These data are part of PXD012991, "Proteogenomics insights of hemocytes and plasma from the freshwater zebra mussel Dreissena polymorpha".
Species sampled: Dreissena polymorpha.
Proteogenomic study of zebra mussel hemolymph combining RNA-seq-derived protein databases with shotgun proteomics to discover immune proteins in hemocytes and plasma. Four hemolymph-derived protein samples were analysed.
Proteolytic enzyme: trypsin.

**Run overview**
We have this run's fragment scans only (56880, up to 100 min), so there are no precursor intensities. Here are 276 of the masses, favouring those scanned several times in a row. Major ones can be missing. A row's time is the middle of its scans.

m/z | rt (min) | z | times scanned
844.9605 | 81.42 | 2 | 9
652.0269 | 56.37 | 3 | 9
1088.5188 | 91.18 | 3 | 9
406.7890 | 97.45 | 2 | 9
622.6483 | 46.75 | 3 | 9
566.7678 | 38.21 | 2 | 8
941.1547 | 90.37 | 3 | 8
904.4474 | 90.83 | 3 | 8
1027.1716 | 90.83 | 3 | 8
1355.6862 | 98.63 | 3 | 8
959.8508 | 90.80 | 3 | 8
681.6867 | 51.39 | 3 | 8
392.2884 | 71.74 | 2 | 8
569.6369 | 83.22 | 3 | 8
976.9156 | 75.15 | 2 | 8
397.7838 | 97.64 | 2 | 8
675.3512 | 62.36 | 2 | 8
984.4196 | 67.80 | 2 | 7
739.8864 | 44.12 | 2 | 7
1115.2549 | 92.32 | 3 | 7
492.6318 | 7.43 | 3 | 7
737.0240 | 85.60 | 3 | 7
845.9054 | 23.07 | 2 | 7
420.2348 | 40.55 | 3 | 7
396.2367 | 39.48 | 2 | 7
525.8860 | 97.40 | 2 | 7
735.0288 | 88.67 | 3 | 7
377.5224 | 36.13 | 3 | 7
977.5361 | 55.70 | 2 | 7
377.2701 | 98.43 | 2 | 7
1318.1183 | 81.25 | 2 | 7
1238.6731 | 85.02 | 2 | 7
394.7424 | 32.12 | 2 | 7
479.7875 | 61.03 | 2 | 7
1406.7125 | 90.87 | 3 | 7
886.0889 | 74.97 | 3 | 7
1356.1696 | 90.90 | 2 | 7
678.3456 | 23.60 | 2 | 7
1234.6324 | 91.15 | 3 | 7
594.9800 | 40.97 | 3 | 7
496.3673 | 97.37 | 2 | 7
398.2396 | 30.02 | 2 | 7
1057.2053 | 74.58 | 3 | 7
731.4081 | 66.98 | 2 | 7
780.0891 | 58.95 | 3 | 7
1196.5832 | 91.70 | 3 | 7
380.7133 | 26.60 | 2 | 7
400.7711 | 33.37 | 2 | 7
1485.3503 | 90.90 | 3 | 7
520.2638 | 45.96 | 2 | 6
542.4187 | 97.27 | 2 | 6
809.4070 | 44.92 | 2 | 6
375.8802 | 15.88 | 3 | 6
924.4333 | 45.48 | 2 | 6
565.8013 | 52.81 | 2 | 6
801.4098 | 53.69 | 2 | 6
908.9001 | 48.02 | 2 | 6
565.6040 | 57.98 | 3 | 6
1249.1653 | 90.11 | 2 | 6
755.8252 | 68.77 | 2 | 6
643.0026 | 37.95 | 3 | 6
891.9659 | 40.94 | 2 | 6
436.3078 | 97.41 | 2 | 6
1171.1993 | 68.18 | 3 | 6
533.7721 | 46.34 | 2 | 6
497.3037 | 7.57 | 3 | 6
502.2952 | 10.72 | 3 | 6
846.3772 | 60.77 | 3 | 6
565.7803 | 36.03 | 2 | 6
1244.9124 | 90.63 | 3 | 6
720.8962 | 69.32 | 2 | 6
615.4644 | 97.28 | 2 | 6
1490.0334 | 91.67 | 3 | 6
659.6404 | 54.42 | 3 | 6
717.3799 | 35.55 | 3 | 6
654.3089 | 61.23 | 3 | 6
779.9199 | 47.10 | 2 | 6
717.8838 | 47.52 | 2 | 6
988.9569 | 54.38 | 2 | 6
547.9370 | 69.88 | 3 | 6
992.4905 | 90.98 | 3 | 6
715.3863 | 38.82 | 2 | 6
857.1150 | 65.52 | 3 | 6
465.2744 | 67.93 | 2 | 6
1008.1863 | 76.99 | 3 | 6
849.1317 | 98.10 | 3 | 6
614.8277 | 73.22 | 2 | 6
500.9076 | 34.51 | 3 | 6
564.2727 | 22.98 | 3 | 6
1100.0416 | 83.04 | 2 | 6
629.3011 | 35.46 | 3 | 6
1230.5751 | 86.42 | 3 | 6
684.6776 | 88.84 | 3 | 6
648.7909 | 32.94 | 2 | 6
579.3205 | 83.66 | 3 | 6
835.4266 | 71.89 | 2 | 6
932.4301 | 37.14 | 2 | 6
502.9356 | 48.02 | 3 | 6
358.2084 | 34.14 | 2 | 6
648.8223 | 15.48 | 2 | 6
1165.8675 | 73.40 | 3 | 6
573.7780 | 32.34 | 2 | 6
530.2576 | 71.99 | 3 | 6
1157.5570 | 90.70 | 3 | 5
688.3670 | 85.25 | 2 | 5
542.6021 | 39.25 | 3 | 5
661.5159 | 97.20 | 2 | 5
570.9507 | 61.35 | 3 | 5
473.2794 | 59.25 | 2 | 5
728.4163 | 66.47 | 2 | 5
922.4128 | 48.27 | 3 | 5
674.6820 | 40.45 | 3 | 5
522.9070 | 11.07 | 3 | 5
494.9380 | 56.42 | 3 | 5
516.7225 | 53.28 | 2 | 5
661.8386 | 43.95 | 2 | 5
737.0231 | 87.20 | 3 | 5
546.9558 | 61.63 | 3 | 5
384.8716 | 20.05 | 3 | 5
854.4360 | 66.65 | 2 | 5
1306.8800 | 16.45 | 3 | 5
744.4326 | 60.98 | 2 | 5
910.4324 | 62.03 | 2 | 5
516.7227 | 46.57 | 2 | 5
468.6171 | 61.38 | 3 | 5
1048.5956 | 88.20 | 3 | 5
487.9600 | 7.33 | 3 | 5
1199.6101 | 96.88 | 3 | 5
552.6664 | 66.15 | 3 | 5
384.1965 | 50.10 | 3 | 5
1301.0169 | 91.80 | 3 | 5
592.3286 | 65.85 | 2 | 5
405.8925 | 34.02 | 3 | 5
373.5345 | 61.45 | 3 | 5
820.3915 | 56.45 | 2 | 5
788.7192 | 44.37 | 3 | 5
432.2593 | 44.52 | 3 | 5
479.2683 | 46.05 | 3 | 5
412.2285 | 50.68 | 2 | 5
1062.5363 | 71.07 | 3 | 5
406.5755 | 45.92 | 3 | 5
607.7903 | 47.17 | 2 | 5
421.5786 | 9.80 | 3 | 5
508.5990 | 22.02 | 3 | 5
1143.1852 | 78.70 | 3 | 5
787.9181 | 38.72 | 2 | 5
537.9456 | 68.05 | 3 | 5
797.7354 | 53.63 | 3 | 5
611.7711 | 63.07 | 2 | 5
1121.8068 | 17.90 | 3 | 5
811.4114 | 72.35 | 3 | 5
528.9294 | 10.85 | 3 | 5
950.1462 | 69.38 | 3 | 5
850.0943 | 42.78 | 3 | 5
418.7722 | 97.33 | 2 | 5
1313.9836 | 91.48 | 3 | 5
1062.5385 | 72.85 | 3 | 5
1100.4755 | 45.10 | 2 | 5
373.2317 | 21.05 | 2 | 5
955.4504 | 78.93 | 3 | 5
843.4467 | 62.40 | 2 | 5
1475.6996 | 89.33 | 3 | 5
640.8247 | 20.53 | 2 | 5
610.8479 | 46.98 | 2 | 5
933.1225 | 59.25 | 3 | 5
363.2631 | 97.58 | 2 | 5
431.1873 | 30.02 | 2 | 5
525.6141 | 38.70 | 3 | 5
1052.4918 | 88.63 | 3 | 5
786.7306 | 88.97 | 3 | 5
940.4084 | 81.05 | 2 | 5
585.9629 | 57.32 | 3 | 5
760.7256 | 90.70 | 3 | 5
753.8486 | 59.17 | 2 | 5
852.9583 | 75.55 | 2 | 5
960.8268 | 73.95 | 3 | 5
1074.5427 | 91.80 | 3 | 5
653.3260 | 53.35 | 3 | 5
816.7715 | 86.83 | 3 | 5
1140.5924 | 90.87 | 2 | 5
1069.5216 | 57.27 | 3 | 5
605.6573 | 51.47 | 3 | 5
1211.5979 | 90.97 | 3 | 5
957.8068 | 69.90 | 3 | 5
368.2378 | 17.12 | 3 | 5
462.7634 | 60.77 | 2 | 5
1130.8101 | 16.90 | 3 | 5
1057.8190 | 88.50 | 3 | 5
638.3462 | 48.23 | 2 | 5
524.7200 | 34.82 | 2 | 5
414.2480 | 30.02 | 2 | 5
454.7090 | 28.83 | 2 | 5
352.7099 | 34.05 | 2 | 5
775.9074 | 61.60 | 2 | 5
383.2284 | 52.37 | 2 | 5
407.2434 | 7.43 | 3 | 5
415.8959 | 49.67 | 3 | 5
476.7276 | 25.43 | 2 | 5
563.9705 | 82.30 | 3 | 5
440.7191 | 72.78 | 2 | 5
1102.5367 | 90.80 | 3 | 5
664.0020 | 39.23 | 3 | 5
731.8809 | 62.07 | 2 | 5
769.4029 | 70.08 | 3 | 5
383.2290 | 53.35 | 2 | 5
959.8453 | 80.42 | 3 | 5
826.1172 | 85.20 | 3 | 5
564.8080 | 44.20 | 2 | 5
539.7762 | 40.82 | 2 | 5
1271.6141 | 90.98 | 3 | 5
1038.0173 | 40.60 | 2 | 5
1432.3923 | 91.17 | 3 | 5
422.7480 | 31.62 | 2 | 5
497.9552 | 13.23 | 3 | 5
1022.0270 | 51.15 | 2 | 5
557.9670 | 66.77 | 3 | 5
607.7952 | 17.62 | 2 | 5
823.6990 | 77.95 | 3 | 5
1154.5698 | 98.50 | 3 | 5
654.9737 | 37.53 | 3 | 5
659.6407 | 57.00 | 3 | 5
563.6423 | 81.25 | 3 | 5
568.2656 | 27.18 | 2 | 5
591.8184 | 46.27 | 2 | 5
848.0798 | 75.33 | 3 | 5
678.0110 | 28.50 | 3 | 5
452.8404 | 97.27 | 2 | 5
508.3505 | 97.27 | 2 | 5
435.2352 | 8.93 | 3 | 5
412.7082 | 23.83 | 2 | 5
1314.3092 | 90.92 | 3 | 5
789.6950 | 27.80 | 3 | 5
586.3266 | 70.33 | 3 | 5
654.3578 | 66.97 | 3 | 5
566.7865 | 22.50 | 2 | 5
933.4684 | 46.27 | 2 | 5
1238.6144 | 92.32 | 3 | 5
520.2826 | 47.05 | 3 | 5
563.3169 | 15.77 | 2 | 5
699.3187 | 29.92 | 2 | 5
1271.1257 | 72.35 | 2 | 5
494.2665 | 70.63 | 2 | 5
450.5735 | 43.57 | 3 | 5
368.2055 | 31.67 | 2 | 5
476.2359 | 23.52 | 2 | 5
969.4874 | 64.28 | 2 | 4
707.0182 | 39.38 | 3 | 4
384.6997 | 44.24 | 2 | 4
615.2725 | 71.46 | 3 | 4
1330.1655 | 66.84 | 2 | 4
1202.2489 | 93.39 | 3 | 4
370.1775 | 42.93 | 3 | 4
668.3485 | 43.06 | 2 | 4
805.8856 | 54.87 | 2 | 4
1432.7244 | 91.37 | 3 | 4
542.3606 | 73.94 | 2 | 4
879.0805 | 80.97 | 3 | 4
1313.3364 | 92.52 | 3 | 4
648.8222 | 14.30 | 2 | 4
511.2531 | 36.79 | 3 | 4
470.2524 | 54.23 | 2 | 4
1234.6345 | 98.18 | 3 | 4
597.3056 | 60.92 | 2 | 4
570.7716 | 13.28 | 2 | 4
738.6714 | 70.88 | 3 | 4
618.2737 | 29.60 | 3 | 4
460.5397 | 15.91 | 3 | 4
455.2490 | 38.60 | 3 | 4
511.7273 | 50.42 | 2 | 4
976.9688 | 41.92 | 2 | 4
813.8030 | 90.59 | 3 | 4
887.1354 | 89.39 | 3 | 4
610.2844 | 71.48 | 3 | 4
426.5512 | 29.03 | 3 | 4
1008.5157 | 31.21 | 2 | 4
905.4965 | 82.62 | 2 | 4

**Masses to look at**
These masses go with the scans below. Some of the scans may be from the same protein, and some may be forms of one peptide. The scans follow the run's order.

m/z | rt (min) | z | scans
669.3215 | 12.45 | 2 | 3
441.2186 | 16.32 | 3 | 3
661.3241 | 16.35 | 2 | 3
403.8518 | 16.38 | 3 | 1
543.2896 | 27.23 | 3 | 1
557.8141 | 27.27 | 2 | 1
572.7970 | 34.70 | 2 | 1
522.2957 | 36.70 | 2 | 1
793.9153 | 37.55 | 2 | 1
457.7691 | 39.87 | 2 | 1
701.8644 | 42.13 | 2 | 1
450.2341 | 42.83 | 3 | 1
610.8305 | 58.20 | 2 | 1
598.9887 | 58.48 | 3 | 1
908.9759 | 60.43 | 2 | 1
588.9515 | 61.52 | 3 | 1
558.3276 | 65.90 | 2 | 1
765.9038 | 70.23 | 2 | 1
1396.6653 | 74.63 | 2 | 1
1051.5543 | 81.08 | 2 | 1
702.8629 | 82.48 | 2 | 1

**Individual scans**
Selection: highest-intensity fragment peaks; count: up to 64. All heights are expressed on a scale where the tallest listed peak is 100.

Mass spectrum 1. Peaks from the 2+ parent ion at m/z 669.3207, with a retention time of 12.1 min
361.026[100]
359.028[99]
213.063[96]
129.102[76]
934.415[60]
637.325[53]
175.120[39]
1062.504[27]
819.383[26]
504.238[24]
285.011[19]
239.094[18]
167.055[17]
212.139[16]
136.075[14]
Assigned peaks: y_1 at 175.120, y_4 at 504.238, y_7 at 819.383, y_8 at 934.415, y_9 at 1062.504, b_2-CH4SO at 212.139, parent-CH4SO 2+ at 637.325
Possible identities: {"KM[+15.9949]KDSLDEAER": "99%"}

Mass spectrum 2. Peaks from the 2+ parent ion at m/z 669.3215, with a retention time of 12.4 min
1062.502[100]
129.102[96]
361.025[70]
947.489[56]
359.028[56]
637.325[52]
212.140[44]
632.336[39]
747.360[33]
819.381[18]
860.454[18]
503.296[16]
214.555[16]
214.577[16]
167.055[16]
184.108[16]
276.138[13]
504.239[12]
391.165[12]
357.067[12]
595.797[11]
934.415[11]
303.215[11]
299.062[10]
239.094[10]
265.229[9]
Assigned peaks: y_2 at 303.215, y_4 at 503.296, y_5 at 632.336, y_6 at 747.360, y_7 at 860.454, y_8 at 947.489, y_9 at 1062.502, y_10 2+ at 595.797, b_2 at 276.138, b_3 at 391.165, y_1-H2O at 129.102, b_2-CH4SO at 212.140, parent-CH4SO 2+ at 637.325
Possible identities: {"M[+15.9949]KDSLDEAERK": "99%"}

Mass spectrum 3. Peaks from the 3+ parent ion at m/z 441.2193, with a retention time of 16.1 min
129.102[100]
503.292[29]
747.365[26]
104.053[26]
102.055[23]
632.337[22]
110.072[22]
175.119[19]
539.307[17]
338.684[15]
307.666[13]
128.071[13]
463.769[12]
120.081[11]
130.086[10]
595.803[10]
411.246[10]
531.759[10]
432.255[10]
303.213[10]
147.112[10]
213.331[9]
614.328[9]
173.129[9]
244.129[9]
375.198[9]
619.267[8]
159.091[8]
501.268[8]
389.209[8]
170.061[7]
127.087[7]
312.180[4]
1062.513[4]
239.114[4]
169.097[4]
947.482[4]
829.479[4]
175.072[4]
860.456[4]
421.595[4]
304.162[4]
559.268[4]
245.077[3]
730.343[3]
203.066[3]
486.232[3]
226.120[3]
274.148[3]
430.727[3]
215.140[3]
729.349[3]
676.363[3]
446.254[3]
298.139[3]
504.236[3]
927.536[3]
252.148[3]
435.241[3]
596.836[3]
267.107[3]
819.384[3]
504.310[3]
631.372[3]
Against scan 2, the neutral mass is about 15.99 Da lighter. The peaks in common include scan 2's y_2, y_4, y_5, y_6, y_7, y_8, y_9 and y_10 2+.
Assigned peaks: y_1 at 147.112, y_2 at 303.213, y_3 at 432.255, y_4 at 503.292, y_4 2+ at 252.148, y_5 at 632.337, y_6 at 747.365, y_7 at 860.456, y_7 2+ at 430.727, y_8 at 947.482, y_9 at 1062.513, y_9 2+ at 531.759, y_10 2+ at 595.803, y_1-H2O at 129.102, y_1-NH3 at 130.086, y_5-H2O at 614.328, y_5-H2O 2+ at 307.666, y_6-H2O at 729.349, y_6-NH3 at 730.343, int. EAER at 486.232, immonium E at 102.055, immonium M at 104.053
Possible identities: {"MKDSLDEAERK": "99%"}

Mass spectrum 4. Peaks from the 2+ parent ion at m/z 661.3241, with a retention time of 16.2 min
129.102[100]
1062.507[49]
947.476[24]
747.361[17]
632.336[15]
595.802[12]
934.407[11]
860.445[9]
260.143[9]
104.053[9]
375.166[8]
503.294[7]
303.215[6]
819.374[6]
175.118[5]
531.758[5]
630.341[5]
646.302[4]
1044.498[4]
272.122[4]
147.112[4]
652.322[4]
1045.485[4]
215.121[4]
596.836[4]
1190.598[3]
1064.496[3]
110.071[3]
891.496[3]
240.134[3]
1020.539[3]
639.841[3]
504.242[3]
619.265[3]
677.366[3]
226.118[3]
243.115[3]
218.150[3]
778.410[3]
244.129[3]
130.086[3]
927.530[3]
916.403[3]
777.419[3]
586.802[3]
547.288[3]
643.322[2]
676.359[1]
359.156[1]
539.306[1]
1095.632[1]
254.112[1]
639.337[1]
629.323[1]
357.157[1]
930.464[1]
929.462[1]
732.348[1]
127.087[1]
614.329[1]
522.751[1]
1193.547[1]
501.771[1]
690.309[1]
Same neutral mass as scan 3, at another charge and at about the same time. The peaks in common include scan 3's y_4, y_5, y_6, y_7, y_8, y_9, y_9 2+ and y_10 2+.
Assigned peaks: y_1 at 147.112, y_2 at 303.215, y_4 at 503.294, y_5 at 632.336, y_6 at 747.361, y_7 at 860.445, y_8 at 947.476, y_9 at 1062.507, y_9 2+ at 531.758, y_10 at 1190.598, y_10 2+ at 595.802, b_2 at 260.143, b_3 at 375.166, b_6 at 690.309, y_1-H2O at 129.102, y_1-NH3 at 130.086, y_5-H2O at 614.329, y_8-H2O at 929.462, y_9-H2O at 1044.498, y_9-NH3 at 1045.485, y_9-H2O 2+ at 522.751, y_10-H2O 2+ at 586.802, b_2-NH3 at 243.115, b_3-H2O at 357.157, parent-H2O 2+ at 652.322, int. KD at 244.129, immonium M at 104.053, y_8-H2O M+1 at 930.464
Possible identities: {"MKDSLDEAERK": "99%"}

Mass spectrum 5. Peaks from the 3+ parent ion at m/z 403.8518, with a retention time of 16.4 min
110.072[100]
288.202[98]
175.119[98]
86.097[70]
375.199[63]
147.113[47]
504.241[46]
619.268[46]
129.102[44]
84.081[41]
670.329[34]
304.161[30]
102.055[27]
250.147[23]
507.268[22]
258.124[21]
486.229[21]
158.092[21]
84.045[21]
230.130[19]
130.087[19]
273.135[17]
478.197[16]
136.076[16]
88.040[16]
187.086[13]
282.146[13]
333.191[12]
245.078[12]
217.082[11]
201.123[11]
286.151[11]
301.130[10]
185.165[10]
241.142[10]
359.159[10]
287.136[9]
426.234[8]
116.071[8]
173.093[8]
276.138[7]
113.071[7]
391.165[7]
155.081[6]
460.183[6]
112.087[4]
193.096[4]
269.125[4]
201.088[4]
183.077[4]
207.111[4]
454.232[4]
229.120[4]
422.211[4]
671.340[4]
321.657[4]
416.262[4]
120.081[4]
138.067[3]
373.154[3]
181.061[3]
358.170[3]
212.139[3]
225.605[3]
Against scan 2, this peptide measures about 128.09 Da lighter. Recurring here: scan 2's b_2 and b_3. Shifted by that mass: scan 2's y_2 to 175.119 (y_1 here), y_4 to 375.199 (y_3 here), y_5 to 504.241 (y_4 here), y_6 to 619.268 (y_5 here).
Assigned peaks: y_1 at 175.119, y_2 at 304.161, y_3 at 375.199, y_4 at 504.241, y_5 at 619.268, b_2 at 276.138, b_3 at 391.165, b_4 at 478.197, y_1-NH3 at 158.092, y_2-H2O at 286.151, y_2-NH3 at 287.136, y_3-NH3 at 358.170, y_4-H2O at 486.229, y_5-H2O 2+ at 301.130, b_2-CH4SO at 212.139, b_2-H2O at 258.124, b_3-H2O at 373.154, b_4-H2O at 460.183, immonium E-H2O at 84.045, immonium K-NH3 at 84.081, immonium L/I at 86.097, immonium D at 88.040, immonium E at 102.055, immonium R-NH3 at 112.087
Possible identities: {"M[+15.9949]KDSLDEAER": "99%"}

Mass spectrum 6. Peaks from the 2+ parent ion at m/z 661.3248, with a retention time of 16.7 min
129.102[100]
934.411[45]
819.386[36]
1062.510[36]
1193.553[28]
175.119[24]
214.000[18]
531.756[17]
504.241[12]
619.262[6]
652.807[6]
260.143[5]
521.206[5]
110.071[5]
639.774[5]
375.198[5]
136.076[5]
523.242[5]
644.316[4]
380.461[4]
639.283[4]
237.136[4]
Against scan 1, the neutral mass is about 15.99 Da lighter. Recurring here: scan 1's y_1, y_4, y_7, y_8 and y_9.
Assigned peaks: y_1 at 175.119, y_3 at 375.198, y_4 at 504.241, y_5 at 619.262, y_7 at 819.386, y_8 at 934.411, y_9 at 1062.510, y_9 2+ at 531.756, y_10 at 1193.553, b_2 at 260.143, y_9-NH3 2+ at 523.242, parent-NH3 2+ at 652.807
Possible identities: {"KMKDSLDEAER": "99%"}

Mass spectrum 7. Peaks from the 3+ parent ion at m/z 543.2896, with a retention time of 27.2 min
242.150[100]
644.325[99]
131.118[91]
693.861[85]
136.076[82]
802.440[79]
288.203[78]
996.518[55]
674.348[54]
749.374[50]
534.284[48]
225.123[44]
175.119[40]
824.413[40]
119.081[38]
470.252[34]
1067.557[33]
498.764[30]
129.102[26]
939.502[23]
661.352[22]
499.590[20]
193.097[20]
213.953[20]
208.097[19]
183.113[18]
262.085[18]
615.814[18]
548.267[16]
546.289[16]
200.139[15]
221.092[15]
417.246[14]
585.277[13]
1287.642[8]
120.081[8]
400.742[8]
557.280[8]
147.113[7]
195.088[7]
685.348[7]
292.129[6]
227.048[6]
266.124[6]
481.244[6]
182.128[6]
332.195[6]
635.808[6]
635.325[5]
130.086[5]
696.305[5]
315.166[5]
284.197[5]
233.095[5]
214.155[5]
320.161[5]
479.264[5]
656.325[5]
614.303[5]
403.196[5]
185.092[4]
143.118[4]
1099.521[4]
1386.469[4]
Assigned peaks: y_1 at 175.119, y_2 at 288.203, y_3 at 417.246, y_4 at 546.289, y_5 at 674.348, y_6 at 802.440, y_7 at 939.502, y_7 2+ at 470.252, y_8 at 996.518, y_8 2+ at 498.764, y_9 at 1067.557, y_9 2+ at 534.284, y_10 2+ at 615.814, y_11 at 1287.642, y_11 2+ at 644.325, y_12 2+ at 693.861, b_2 at 242.150, y_11-H2O 2+ at 635.325, y_11-NH3 2+ at 635.808, y_12-NH3 2+ at 685.348, y_13-NH3 2+ at 749.374, b_2-NH3 at 225.123, a_2 at 214.155, int. GY-CO at 193.097, int. GH at 195.088, int. GY at 221.092, int. AGH at 266.124, int. GYA at 292.129, int. VGY at 320.161, immonium Y at 136.076
Possible identities: {"LQVGYAGHKQEELR": "99%"}

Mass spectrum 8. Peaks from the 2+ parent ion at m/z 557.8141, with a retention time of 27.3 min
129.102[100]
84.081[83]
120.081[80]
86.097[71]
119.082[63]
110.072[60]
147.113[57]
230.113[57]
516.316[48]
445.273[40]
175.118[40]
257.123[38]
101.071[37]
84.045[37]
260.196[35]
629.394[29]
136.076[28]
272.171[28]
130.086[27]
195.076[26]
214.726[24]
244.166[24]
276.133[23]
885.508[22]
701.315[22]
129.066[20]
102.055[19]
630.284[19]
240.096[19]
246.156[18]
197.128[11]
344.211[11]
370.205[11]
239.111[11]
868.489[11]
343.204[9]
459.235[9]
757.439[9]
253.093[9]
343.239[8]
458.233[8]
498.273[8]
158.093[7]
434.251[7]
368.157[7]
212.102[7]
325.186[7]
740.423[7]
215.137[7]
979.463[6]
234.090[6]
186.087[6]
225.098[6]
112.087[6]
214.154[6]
Assigned peaks: y_1 at 147.113, y_2 at 260.196, y_4 at 445.273, y_5 at 516.316, y_6 at 629.394, y_8 at 885.508, b_2 at 230.113, y_1-H2O at 129.102, y_1-NH3 at 130.086, y_7-NH3 at 740.423, y_8-NH3 at 868.489, b_2-H2O at 212.102, int. AGQ at 257.123, int. QQI at 370.205, immonium Q-NH3 at 84.045, immonium K-NH3 at 84.081, immonium L/I at 86.097, immonium Q at 101.071
Possible identities: {"TQQQIAGQLK": "99%"}

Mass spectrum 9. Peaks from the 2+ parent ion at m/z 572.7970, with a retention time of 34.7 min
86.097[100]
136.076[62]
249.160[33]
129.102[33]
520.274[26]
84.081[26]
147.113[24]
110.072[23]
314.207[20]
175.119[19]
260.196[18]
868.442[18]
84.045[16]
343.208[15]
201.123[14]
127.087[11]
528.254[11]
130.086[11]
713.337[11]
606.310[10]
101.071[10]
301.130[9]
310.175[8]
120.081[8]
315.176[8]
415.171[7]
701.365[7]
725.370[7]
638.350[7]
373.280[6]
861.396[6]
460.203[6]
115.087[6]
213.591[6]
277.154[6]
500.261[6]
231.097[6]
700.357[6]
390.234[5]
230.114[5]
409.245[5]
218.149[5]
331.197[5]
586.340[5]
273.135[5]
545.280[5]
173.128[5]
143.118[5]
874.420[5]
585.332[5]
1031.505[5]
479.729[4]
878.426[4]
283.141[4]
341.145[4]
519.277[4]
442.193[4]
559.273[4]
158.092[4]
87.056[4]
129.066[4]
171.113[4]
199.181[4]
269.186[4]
Assigned peaks: y_1 at 147.113, y_2 at 310.175, y_3 at 409.245, y_5 at 638.350, y_7 at 868.442, y_8 at 1031.505, b_2 at 277.154, y_1-H2O at 129.102, y_1-NH3 at 130.086, y_4-NH3 at 520.274, a_2 at 249.160, int. TQ at 230.114, int. TE at 231.097, int. TETQ at 460.203, immonium E-H2O at 84.045, immonium K-NH3 at 84.081, immonium L/I at 86.097, immonium Q at 101.071, immonium Y at 136.076
Possible identities: {"IYTETQVYK": "99%"}

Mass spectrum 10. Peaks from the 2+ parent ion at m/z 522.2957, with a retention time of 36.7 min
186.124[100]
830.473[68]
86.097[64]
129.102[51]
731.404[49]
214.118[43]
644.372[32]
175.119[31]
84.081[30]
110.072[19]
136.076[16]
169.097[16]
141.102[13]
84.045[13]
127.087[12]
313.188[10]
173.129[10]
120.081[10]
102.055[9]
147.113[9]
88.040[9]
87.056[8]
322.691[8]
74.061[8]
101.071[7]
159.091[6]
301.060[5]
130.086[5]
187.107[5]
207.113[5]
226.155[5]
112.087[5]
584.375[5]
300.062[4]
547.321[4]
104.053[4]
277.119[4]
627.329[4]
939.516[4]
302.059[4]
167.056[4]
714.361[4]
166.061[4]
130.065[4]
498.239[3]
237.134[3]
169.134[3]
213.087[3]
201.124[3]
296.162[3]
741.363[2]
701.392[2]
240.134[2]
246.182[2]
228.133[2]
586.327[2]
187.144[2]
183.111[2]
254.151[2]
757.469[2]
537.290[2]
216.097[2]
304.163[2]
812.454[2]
Assigned peaks: y_1 at 175.119, y_5 at 547.321, y_6 at 644.372, y_6 2+ at 322.691, y_7 at 731.404, y_8 at 830.473, b_2 at 214.118, b_3 at 313.188, b_3-NH3 at 296.162, a_1 at 87.056, a_2 at 186.124, int. VS-H2O at 169.097, int. VS at 187.107, immonium T at 74.061, immonium L/I at 86.097, immonium R-NH3 at 112.087
Possible identities: {"NVVSPSTALR": "95%"}

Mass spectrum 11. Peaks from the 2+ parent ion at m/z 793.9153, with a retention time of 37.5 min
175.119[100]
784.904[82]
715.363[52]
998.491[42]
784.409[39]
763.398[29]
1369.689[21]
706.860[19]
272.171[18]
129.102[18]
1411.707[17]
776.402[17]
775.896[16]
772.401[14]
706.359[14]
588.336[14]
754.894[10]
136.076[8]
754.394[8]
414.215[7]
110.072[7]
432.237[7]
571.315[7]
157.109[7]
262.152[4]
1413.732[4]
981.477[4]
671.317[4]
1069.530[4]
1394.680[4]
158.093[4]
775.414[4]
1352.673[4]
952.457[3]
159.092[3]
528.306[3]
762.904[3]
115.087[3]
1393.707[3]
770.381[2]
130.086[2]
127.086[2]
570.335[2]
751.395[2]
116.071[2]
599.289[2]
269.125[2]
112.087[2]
Assigned peaks: y_1 at 175.119, y_4 at 588.336, y_11 2+ at 715.363, b_3 at 414.215, b_5 at 671.317, b_6 at 770.381, b_8 at 998.491, b_9 at 1069.530, b_11 at 1411.707, b_11 2+ at 706.359, y_1-H2O at 157.109, y_1-NH3 at 158.093, y_4-NH3 at 571.315, b_11-H2O at 1393.707, b_11-NH3 at 1394.680, parent-H2O 2+ at 784.409, parent-NH3 2+ at 784.904, immonium R-NH3 at 112.087, immonium W at 159.092, b_11 2+ M+1 at 706.860
Possible identities: {"RQEQEVLDAWRR via the M+1 peak": "99%"}

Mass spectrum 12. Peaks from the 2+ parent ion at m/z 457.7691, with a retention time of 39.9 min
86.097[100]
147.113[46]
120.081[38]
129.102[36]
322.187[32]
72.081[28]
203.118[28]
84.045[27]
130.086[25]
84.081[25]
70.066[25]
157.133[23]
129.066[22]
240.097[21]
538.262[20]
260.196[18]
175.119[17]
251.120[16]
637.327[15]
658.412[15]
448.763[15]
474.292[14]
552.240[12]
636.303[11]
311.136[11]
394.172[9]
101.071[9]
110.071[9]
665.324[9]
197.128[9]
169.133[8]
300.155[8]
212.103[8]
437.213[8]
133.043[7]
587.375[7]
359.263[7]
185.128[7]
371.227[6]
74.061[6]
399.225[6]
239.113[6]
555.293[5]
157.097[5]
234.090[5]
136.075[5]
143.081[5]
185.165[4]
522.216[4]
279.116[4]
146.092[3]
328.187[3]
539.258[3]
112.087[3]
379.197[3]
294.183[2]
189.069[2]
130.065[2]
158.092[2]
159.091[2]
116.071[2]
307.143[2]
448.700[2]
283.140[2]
Assigned peaks: y_1 at 147.113, y_2 at 260.196, y_3 at 359.263, y_4 at 474.292, y_5 at 587.375, y_6 at 658.412, y_1-H2O at 129.102, y_1-NH3 at 130.086, b_2-H2O at 239.113, b_2-NH3 at 240.097, b_3-NH3 at 311.136, b_5-H2O at 538.262, b_6-H2O at 637.327, a_1 at 101.071, parent-H2O 2+ at 448.763, int. AL-CO at 157.133, int. AL at 185.128, int. ALD at 300.155, int. LDV at 328.187, int. ALDV at 399.225, immonium V at 72.081, immonium Q-NH3 at 84.045, immonium K-NH3 at 84.081, immonium L/I at 86.097
Possible identities: {"QQALDVIK": "99%"}

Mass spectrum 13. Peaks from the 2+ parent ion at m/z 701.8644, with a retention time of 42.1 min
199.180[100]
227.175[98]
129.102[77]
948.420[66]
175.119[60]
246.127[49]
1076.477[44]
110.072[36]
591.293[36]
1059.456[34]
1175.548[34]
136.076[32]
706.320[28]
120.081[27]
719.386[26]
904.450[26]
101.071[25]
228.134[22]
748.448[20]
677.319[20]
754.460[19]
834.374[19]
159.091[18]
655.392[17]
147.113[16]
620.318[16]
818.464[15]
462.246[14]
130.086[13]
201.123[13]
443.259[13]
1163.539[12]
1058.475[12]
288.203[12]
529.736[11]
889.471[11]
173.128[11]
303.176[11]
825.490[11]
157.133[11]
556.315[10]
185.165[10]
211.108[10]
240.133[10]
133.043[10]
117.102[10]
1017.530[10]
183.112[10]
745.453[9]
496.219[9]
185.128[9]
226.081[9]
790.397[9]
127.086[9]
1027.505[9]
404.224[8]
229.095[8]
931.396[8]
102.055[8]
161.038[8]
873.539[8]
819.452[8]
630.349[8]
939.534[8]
Assigned peaks: y_1 at 175.119, y_2 at 303.176, y_3 at 404.224, y_6 at 677.319, y_7 at 790.397, y_8 at 904.450, y_9 at 1017.530, b_2 at 185.128, a_2 at 157.133, immonium Q at 101.071
Possible identities: {"IANSINISADTQR": "90%"}

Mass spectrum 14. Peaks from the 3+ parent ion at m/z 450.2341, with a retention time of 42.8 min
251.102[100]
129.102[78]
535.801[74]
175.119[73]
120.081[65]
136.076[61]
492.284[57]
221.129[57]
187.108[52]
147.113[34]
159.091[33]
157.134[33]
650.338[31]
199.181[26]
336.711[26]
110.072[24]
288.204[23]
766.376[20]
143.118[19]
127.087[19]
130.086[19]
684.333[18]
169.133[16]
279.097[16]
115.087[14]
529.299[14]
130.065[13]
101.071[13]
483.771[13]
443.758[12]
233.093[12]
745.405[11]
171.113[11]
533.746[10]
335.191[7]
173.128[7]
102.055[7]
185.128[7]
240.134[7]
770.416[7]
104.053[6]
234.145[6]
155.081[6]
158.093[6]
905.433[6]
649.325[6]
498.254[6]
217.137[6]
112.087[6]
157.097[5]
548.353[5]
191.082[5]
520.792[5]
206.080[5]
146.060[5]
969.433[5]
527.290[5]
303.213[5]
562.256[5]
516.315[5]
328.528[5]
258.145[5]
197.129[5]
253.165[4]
Assigned peaks: y_1 at 175.119, y_2 at 288.204, y_4 at 516.315, y_5 2+ at 336.711, y_7 2+ at 443.758, y_8 2+ at 492.284, y_8 3+ at 328.528, y_9 2+ at 535.801, b_2 at 279.097, b_5 at 562.256, y_1-NH3 at 158.093, y_6-NH3 at 770.416, y_8-NH3 2+ at 483.771, y_9-NH3 2+ at 527.290, a_2 at 251.102, immonium E at 102.055, immonium R-NH3 at 112.087, immonium Y at 136.076
Possible identities: {"DYSPVDREVLR": "99%"}

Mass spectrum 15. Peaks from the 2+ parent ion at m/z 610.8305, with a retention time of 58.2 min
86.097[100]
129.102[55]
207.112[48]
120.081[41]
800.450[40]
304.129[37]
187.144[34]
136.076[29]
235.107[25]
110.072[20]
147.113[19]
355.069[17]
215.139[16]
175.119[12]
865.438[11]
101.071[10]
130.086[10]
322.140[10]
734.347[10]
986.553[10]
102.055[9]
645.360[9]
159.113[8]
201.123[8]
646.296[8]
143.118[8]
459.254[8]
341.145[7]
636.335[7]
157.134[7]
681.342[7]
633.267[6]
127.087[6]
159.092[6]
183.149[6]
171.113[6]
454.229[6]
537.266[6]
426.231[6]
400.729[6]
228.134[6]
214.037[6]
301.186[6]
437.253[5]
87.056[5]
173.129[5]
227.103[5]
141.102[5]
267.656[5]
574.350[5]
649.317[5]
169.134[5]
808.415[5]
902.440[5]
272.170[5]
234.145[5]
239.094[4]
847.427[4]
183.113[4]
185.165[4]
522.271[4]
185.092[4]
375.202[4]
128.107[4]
Assigned peaks: y_1 at 147.113, y_5 at 574.350, y_7 at 800.450, y_7 2+ at 400.729, y_9 at 986.553, b_2 at 235.107, b_3 at 322.140, y_1-H2O at 129.102, y_1-NH3 at 130.086, b_3-H2O at 304.129, a_2 at 207.112, int. TV-CO at 173.129, int. TV-H2O at 183.113, int. LT-CO at 187.144, int. TV at 201.123, int. LT at 215.139, int. PE at 227.103, int. NL at 228.134, int. PEN at 341.145, int. PENL at 454.229, immonium L/I at 86.097, immonium N at 87.056, immonium E at 102.055, immonium F at 120.081
Possible identities: {"SFSVPENLTVK": "99%"}

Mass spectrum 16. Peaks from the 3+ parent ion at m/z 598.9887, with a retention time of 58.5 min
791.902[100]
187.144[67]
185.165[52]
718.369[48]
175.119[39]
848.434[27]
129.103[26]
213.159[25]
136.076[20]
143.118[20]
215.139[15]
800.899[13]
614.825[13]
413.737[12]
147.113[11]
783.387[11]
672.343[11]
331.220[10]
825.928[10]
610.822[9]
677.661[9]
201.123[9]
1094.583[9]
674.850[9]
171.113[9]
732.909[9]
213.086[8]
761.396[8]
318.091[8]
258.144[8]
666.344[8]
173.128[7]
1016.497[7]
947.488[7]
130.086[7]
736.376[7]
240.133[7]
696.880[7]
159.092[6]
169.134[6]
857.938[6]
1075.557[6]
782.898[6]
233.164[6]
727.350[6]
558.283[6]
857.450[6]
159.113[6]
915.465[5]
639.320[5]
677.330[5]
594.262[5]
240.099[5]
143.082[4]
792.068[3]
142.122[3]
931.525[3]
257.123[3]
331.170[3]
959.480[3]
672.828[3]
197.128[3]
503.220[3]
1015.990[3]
Assigned peaks: y_1 at 175.119, y_2 at 331.220, y_9 2+ at 610.822, y_10 2+ at 674.850, y_11 2+ at 718.369, y_12 2+ at 791.902, b_2 at 213.159, y_7-NH3 at 947.488, y_10-NH3 2+ at 666.344, y_12-H2O 2+ at 782.898, y_12-NH3 2+ at 783.387, b_9-H2O at 1075.557, a_2 at 185.165, int. QQ at 257.123, immonium Y at 136.076
Possible identities: {"VLFSQQQVYELERR": "99%"}

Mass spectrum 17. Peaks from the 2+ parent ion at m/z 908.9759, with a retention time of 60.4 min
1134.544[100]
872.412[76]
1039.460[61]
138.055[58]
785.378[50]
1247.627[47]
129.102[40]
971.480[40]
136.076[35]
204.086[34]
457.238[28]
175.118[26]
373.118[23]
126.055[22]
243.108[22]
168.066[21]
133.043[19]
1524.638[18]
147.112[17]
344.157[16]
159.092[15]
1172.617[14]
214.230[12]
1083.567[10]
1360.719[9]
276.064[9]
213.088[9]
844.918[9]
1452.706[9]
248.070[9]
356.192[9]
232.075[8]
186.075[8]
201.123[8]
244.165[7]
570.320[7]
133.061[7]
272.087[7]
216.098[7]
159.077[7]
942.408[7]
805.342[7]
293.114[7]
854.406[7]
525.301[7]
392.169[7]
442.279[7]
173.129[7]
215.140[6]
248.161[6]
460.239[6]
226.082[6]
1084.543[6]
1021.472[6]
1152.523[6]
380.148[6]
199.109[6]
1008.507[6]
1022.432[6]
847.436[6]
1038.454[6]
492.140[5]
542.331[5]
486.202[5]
Assigned peaks: y_1 at 175.118, y_7 at 785.378, y_8 at 872.412, y_9 at 971.480, y_10 at 1134.544, y_11 at 1247.627, y_12 at 1360.719, b_2 at 215.140, b_4 at 457.238, b_5 at 570.320, y_8-H2O at 854.406, a_5 at 542.331, int. TN at 216.098, int. NQ at 243.108, int. TNQ at 344.157, int. NQL at 356.192, immonium Y at 136.076
Possible identities: {"ITNQLIYVSPPSEEAR": "99%"}

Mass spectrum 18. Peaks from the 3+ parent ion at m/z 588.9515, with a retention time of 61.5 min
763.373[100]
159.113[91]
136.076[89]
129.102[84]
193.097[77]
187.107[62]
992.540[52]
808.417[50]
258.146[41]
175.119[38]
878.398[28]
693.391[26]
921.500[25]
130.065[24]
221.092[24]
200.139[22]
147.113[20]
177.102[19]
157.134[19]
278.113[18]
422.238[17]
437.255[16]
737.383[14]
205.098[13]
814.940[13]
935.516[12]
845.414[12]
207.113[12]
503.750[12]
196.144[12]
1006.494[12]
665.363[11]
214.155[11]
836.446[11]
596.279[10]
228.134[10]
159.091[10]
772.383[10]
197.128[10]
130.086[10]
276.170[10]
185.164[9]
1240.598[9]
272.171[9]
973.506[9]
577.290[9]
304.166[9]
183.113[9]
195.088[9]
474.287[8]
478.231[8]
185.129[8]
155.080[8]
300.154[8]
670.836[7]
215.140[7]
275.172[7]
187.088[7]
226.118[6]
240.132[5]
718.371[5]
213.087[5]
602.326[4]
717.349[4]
Assigned peaks: y_1 at 175.119, y_3 at 437.255, y_6 at 763.373, y_7 at 878.398, y_8 at 1006.494, y_8 2+ at 503.750, y_9 2+ at 577.290, y_10 at 1240.598, y_13 2+ at 772.383, b_2 at 221.092, b_3 at 278.113, a_2 at 193.097, int. GFV at 304.166, int. SFKD at 478.231, immonium Y at 136.076
Possible identities: {"GYGFVSFKDPNDYVR via the M+1 peak": "99%"}

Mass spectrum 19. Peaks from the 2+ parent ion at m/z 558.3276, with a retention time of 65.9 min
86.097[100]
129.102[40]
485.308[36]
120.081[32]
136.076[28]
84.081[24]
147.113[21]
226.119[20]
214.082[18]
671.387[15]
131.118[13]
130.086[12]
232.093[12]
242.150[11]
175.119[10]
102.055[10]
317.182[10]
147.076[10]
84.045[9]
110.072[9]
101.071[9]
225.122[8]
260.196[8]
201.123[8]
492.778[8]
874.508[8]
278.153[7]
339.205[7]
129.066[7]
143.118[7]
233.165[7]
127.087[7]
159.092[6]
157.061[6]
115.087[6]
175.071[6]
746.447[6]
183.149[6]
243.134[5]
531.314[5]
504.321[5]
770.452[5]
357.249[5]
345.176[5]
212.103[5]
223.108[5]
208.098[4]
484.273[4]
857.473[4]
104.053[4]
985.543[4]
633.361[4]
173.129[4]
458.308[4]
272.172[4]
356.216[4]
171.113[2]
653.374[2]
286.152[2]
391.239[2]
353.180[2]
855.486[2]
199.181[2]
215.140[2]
Assigned peaks: y_1 at 147.113, y_2 at 278.153, y_3 at 391.239, y_4 at 504.321, y_5 at 633.361, y_5 2+ at 317.182, y_6 at 746.447, y_7 at 874.508, b_2 at 242.150, y_1-H2O at 129.102, y_1-NH3 at 130.086, y_7-NH3 at 857.473, y_8-NH3 at 985.543, y_8-H2O 2+ at 492.778, b_2-NH3 at 225.122, b_3-NH3 at 353.180, int. LEL at 356.216, int. QLEL at 484.273, immonium E-H2O at 84.045, immonium K-NH3 at 84.081, immonium L/I at 86.097, immonium Q at 101.071, immonium E at 102.055, immonium M at 104.053
Possible identities: {"IQQLELLMK": "99%"}
Probably mixed in: SSGLVWPQLK (2+), giving b_2 at 175.071, b_3 at 232.093, y_2 at 260.196, b_4 at 345.176, y_4 at 485.308, y_5 at 671.387, y_6 at 770.452

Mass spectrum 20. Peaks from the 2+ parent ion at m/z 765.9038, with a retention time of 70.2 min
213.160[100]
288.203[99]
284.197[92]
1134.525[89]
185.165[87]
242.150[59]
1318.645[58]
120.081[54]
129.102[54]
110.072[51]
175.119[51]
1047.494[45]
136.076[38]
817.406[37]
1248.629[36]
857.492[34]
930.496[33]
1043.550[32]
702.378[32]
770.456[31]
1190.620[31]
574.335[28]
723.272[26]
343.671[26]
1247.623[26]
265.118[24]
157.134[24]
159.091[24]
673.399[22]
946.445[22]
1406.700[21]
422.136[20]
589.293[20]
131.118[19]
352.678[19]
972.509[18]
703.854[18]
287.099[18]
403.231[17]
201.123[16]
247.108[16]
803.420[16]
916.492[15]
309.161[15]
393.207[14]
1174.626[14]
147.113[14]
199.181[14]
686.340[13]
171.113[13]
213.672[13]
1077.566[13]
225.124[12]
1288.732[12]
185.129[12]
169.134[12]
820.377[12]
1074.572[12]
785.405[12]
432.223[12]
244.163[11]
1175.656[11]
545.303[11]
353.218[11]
Assigned peaks: y_1 at 175.119, y_2 at 288.203, y_3 at 403.231, y_5 at 589.293, y_6 at 702.378, y_7 at 817.406, y_8 at 946.445, y_9 at 1047.494, y_10 at 1134.525, y_11 at 1247.623, y_12 at 1318.645, b_2 at 213.160, b_3 at 284.197, a_2 at 185.165, int. AL-CO at 157.134, int. VA at 171.113, int. AL at 185.129, int. LS at 201.123, y_11 M+1 at 1248.629
Possible identities: {"IVALSTEDIADDIR": "99%"}
Probably mixed in: EYM[+15.9949]GGWNLHFADSPVTINAR (3+), giving y_6 at 673.399, y_7 at 770.456, y_9 at 972.509, y_10 at 1043.550, y_11 at 1190.620

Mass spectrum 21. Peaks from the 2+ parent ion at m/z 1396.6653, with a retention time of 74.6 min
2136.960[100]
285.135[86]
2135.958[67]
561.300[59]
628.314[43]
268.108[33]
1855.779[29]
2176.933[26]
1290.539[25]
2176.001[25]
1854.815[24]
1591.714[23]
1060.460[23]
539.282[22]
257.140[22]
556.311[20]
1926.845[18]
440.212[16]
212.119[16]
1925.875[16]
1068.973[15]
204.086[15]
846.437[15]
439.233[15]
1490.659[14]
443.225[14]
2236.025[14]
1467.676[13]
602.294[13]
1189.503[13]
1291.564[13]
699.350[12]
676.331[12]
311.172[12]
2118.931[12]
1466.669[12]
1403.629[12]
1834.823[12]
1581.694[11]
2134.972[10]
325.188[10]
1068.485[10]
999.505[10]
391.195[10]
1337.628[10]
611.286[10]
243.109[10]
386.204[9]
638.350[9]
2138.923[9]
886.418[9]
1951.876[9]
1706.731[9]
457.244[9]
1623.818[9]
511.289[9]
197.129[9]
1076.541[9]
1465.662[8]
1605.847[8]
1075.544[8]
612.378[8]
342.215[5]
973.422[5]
Assigned peaks: y_13 at 1591.714, y_14 at 1706.731, y_15 at 1834.823, b_18 at 2236.025
Possible identities: {"YYVM[+15.9949]QKQKDQIQSYLSESHDER via the M+1 peak": "50%", "HDFRNSSNGHVDTVSITHNTNARGR": "20%"}

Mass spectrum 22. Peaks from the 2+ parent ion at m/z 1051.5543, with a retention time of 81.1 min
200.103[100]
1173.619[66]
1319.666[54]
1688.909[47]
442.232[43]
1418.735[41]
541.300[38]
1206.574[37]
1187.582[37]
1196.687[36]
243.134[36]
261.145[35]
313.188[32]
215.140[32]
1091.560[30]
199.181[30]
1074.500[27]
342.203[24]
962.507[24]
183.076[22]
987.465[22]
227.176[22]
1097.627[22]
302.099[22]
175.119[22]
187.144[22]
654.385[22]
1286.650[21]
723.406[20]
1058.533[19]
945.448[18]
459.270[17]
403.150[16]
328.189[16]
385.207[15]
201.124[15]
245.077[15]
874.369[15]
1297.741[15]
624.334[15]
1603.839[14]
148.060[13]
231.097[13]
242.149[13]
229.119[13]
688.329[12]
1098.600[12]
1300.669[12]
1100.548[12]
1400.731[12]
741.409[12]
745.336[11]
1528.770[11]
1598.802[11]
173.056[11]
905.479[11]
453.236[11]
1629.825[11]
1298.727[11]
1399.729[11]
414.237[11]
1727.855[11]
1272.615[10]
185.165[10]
Assigned peaks: y_1 at 148.060, y_2 at 261.145, b_2 at 200.103, b_3 at 313.188, b_4 at 442.232, b_5 at 541.300, b_6 at 654.385, b_7 at 741.409, b_10 at 1097.627, b_11 at 1196.687, b_12 at 1297.741, b_16 at 1727.855, y_2-H2O at 243.134, b_2-NH3 at 183.076, b_7-H2O at 723.406, a_4 at 414.237, int. EGD at 302.099, int. IEV at 342.203, int. TEGD at 403.150
Possible identities: {"AQIEVLSLKDVTEGDELLE via the M+1 peak": "99%"}

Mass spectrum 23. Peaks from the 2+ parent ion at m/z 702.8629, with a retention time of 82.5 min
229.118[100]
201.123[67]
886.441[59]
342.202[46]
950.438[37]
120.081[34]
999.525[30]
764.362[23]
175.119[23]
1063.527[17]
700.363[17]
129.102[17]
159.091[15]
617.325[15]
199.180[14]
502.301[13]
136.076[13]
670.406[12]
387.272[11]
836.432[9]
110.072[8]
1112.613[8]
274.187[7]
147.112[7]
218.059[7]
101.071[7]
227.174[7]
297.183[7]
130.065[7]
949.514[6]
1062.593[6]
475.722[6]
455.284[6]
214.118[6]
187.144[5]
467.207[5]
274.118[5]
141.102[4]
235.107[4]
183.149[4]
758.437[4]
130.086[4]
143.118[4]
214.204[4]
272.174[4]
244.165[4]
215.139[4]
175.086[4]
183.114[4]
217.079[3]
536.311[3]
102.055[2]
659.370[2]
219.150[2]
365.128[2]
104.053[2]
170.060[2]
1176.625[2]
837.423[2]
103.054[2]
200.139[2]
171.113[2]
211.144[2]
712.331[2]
Assigned peaks: y_1 at 175.119, y_2 at 274.187, y_3 at 387.272, y_4 at 502.301, y_5 at 617.325, y_6 at 764.362, y_7 at 950.438, y_7 2+ at 475.722, y_8 at 1063.527, b_2 at 229.118, b_3 at 342.202, b_4 at 455.284, y_6-CH4SO at 700.363, y_7-CH4SO at 886.441, y_7-NH3 2+ at 467.207, y_8-CH4SO at 999.525, y_9-CH4SO at 1112.613, a_2 at 201.123, int. LL-CO at 199.180, int. LL at 227.174, immonium M at 104.053, immonium W at 159.091
Possible identities: {"DLLLWM[+15.9949]DDIVR": "99%"}

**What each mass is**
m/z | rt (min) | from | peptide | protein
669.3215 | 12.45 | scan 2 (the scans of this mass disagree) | M[+15.9949]KDSLDEAERK | Calreticulin (A0A9D4RI67)
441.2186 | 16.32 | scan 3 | MKDSLDEAERK | Calreticulin (A0A9D4RI67)
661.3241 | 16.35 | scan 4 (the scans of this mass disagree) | MKDSLDEAERK | Calreticulin (A0A9D4RI67)
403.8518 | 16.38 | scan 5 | M[+15.9949]KDSLDEAER | Calreticulin (A0A9D4RI67)
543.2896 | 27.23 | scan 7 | LQVGYAGHKQEELR | Uncharacterized protein (A0A9D4R7D9)
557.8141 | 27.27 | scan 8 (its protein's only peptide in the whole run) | TQQQIAGQLK | RNA-binding protein 42 (A0A9D4E838) (rests on one peptide)
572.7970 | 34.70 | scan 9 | IYTETQVYK | NADH dehydrogenase [ubiquinone] 1 beta subcomplex subunit 6 (A0A9D4QYL7)
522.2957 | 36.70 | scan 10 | NVVSPSTALR | NADH dehydrogenase [ubiquinone] 1 beta subcomplex subunit 6 (A0A9D4QYL7)
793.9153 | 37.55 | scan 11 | RQEQEVLDAWRR via the M+1 peak | Uncharacterized protein (A0A9D4R7D9)
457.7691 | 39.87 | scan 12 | QQALDVIK | Ribosome maturation protein SBDS (A0A9D4N7Y9)
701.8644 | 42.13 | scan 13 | IANSINISADTQR | Ubiquitin-like domain-containing protein (A0A9D4F9M2)
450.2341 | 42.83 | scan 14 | DYSPVDREVLR | Dynein heavy chain, cytoplasmic (A0A9D4R1R3)
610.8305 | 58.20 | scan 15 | SFSVPENLTVK | Ubiquitin-like domain-containing protein (A0A9D4F9M2)
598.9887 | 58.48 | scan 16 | VLFSQQQVYELERR | Homeobox domain-containing protein (A0A9D4EWJ1)
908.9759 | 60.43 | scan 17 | ITNQLIYVSPPSEEAR | Dynein heavy chain, cytoplasmic (A0A9D4R1R3)
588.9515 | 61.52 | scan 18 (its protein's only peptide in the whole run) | GYGFVSFKDPNDYVR via the M+1 peak | RNA-binding protein 42 (A0A9D4E838) (rests on one peptide)
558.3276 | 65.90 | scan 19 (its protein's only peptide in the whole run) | IQQLELLMK | BHLH domain-containing protein (A0A9D4MQZ1) (rests on one peptide)
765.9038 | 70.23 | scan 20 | IVALSTEDIADDIR | Dynein heavy chain, cytoplasmic (A0A9D4R1R3)
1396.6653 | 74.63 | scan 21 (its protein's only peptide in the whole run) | YYVM[+15.9949]QKQKDQIQSYLSESHDER via the M+1 peak (only a guess) | BHLH domain-containing protein (A0A9D4MQZ1), if the peptide is right (rests on one peptide)
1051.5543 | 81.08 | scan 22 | AQIEVLSLKDVTEGDELLE via the M+1 peak | Ribosome maturation protein SBDS (A0A9D4N7Y9)
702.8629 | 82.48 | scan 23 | DLLLWM[+15.9949]DDIVR | Uncharacterized protein (A0A9D4R7D9)

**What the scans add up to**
- Scans 1, 2, 3, 4, 5 and 6: 3 peptides of Calreticulin (DPMN_030533, A0A9D4RI67). These scans cover residues 357-368 of its 416 residues.
- Scans 7, 11 and 23: 3 peptides of Uncharacterized protein (DPMN_099605, A0A9D4R7D9). These scans cover residues 13-38 and 65-75 of its 84 residues.
- Scans 8 and 18: 2 peptides of RNA-binding protein 42 (DPMN_176341, A0A9D4E838). These scans cover residues 65-74 and 486-500 of its 543 residues.
- Scans 9 and 10: 2 peptides of NADH dehydrogenase [ubiquinone] 1 beta subcomplex subunit 6 (DPMN_089876, A0A9D4QYL7). These scans cover residues 37-45 and 119-128 of its 200 residues.
- Scans 12 and 22: 2 peptides of Ribosome maturation protein SBDS (DPMN_012932, A0A9D4N7Y9). These scans cover residues 154-161 and 238-256 of its 256 residues.
- Scans 13 and 15: 2 peptides of Ubiquitin-like domain-containing protein (DPMN_147778, A0A9D4F9M2). These scans cover residues 78-88 and 94-106 of its 184 residues.
- Scans 14, 17 and 20: 3 peptides of Dynein heavy chain, cytoplasmic (DPMN_093307, A0A9D4R1R3). These scans cover residues 965-980, 3040-3050 and 3566-3579 of its 4291 residues.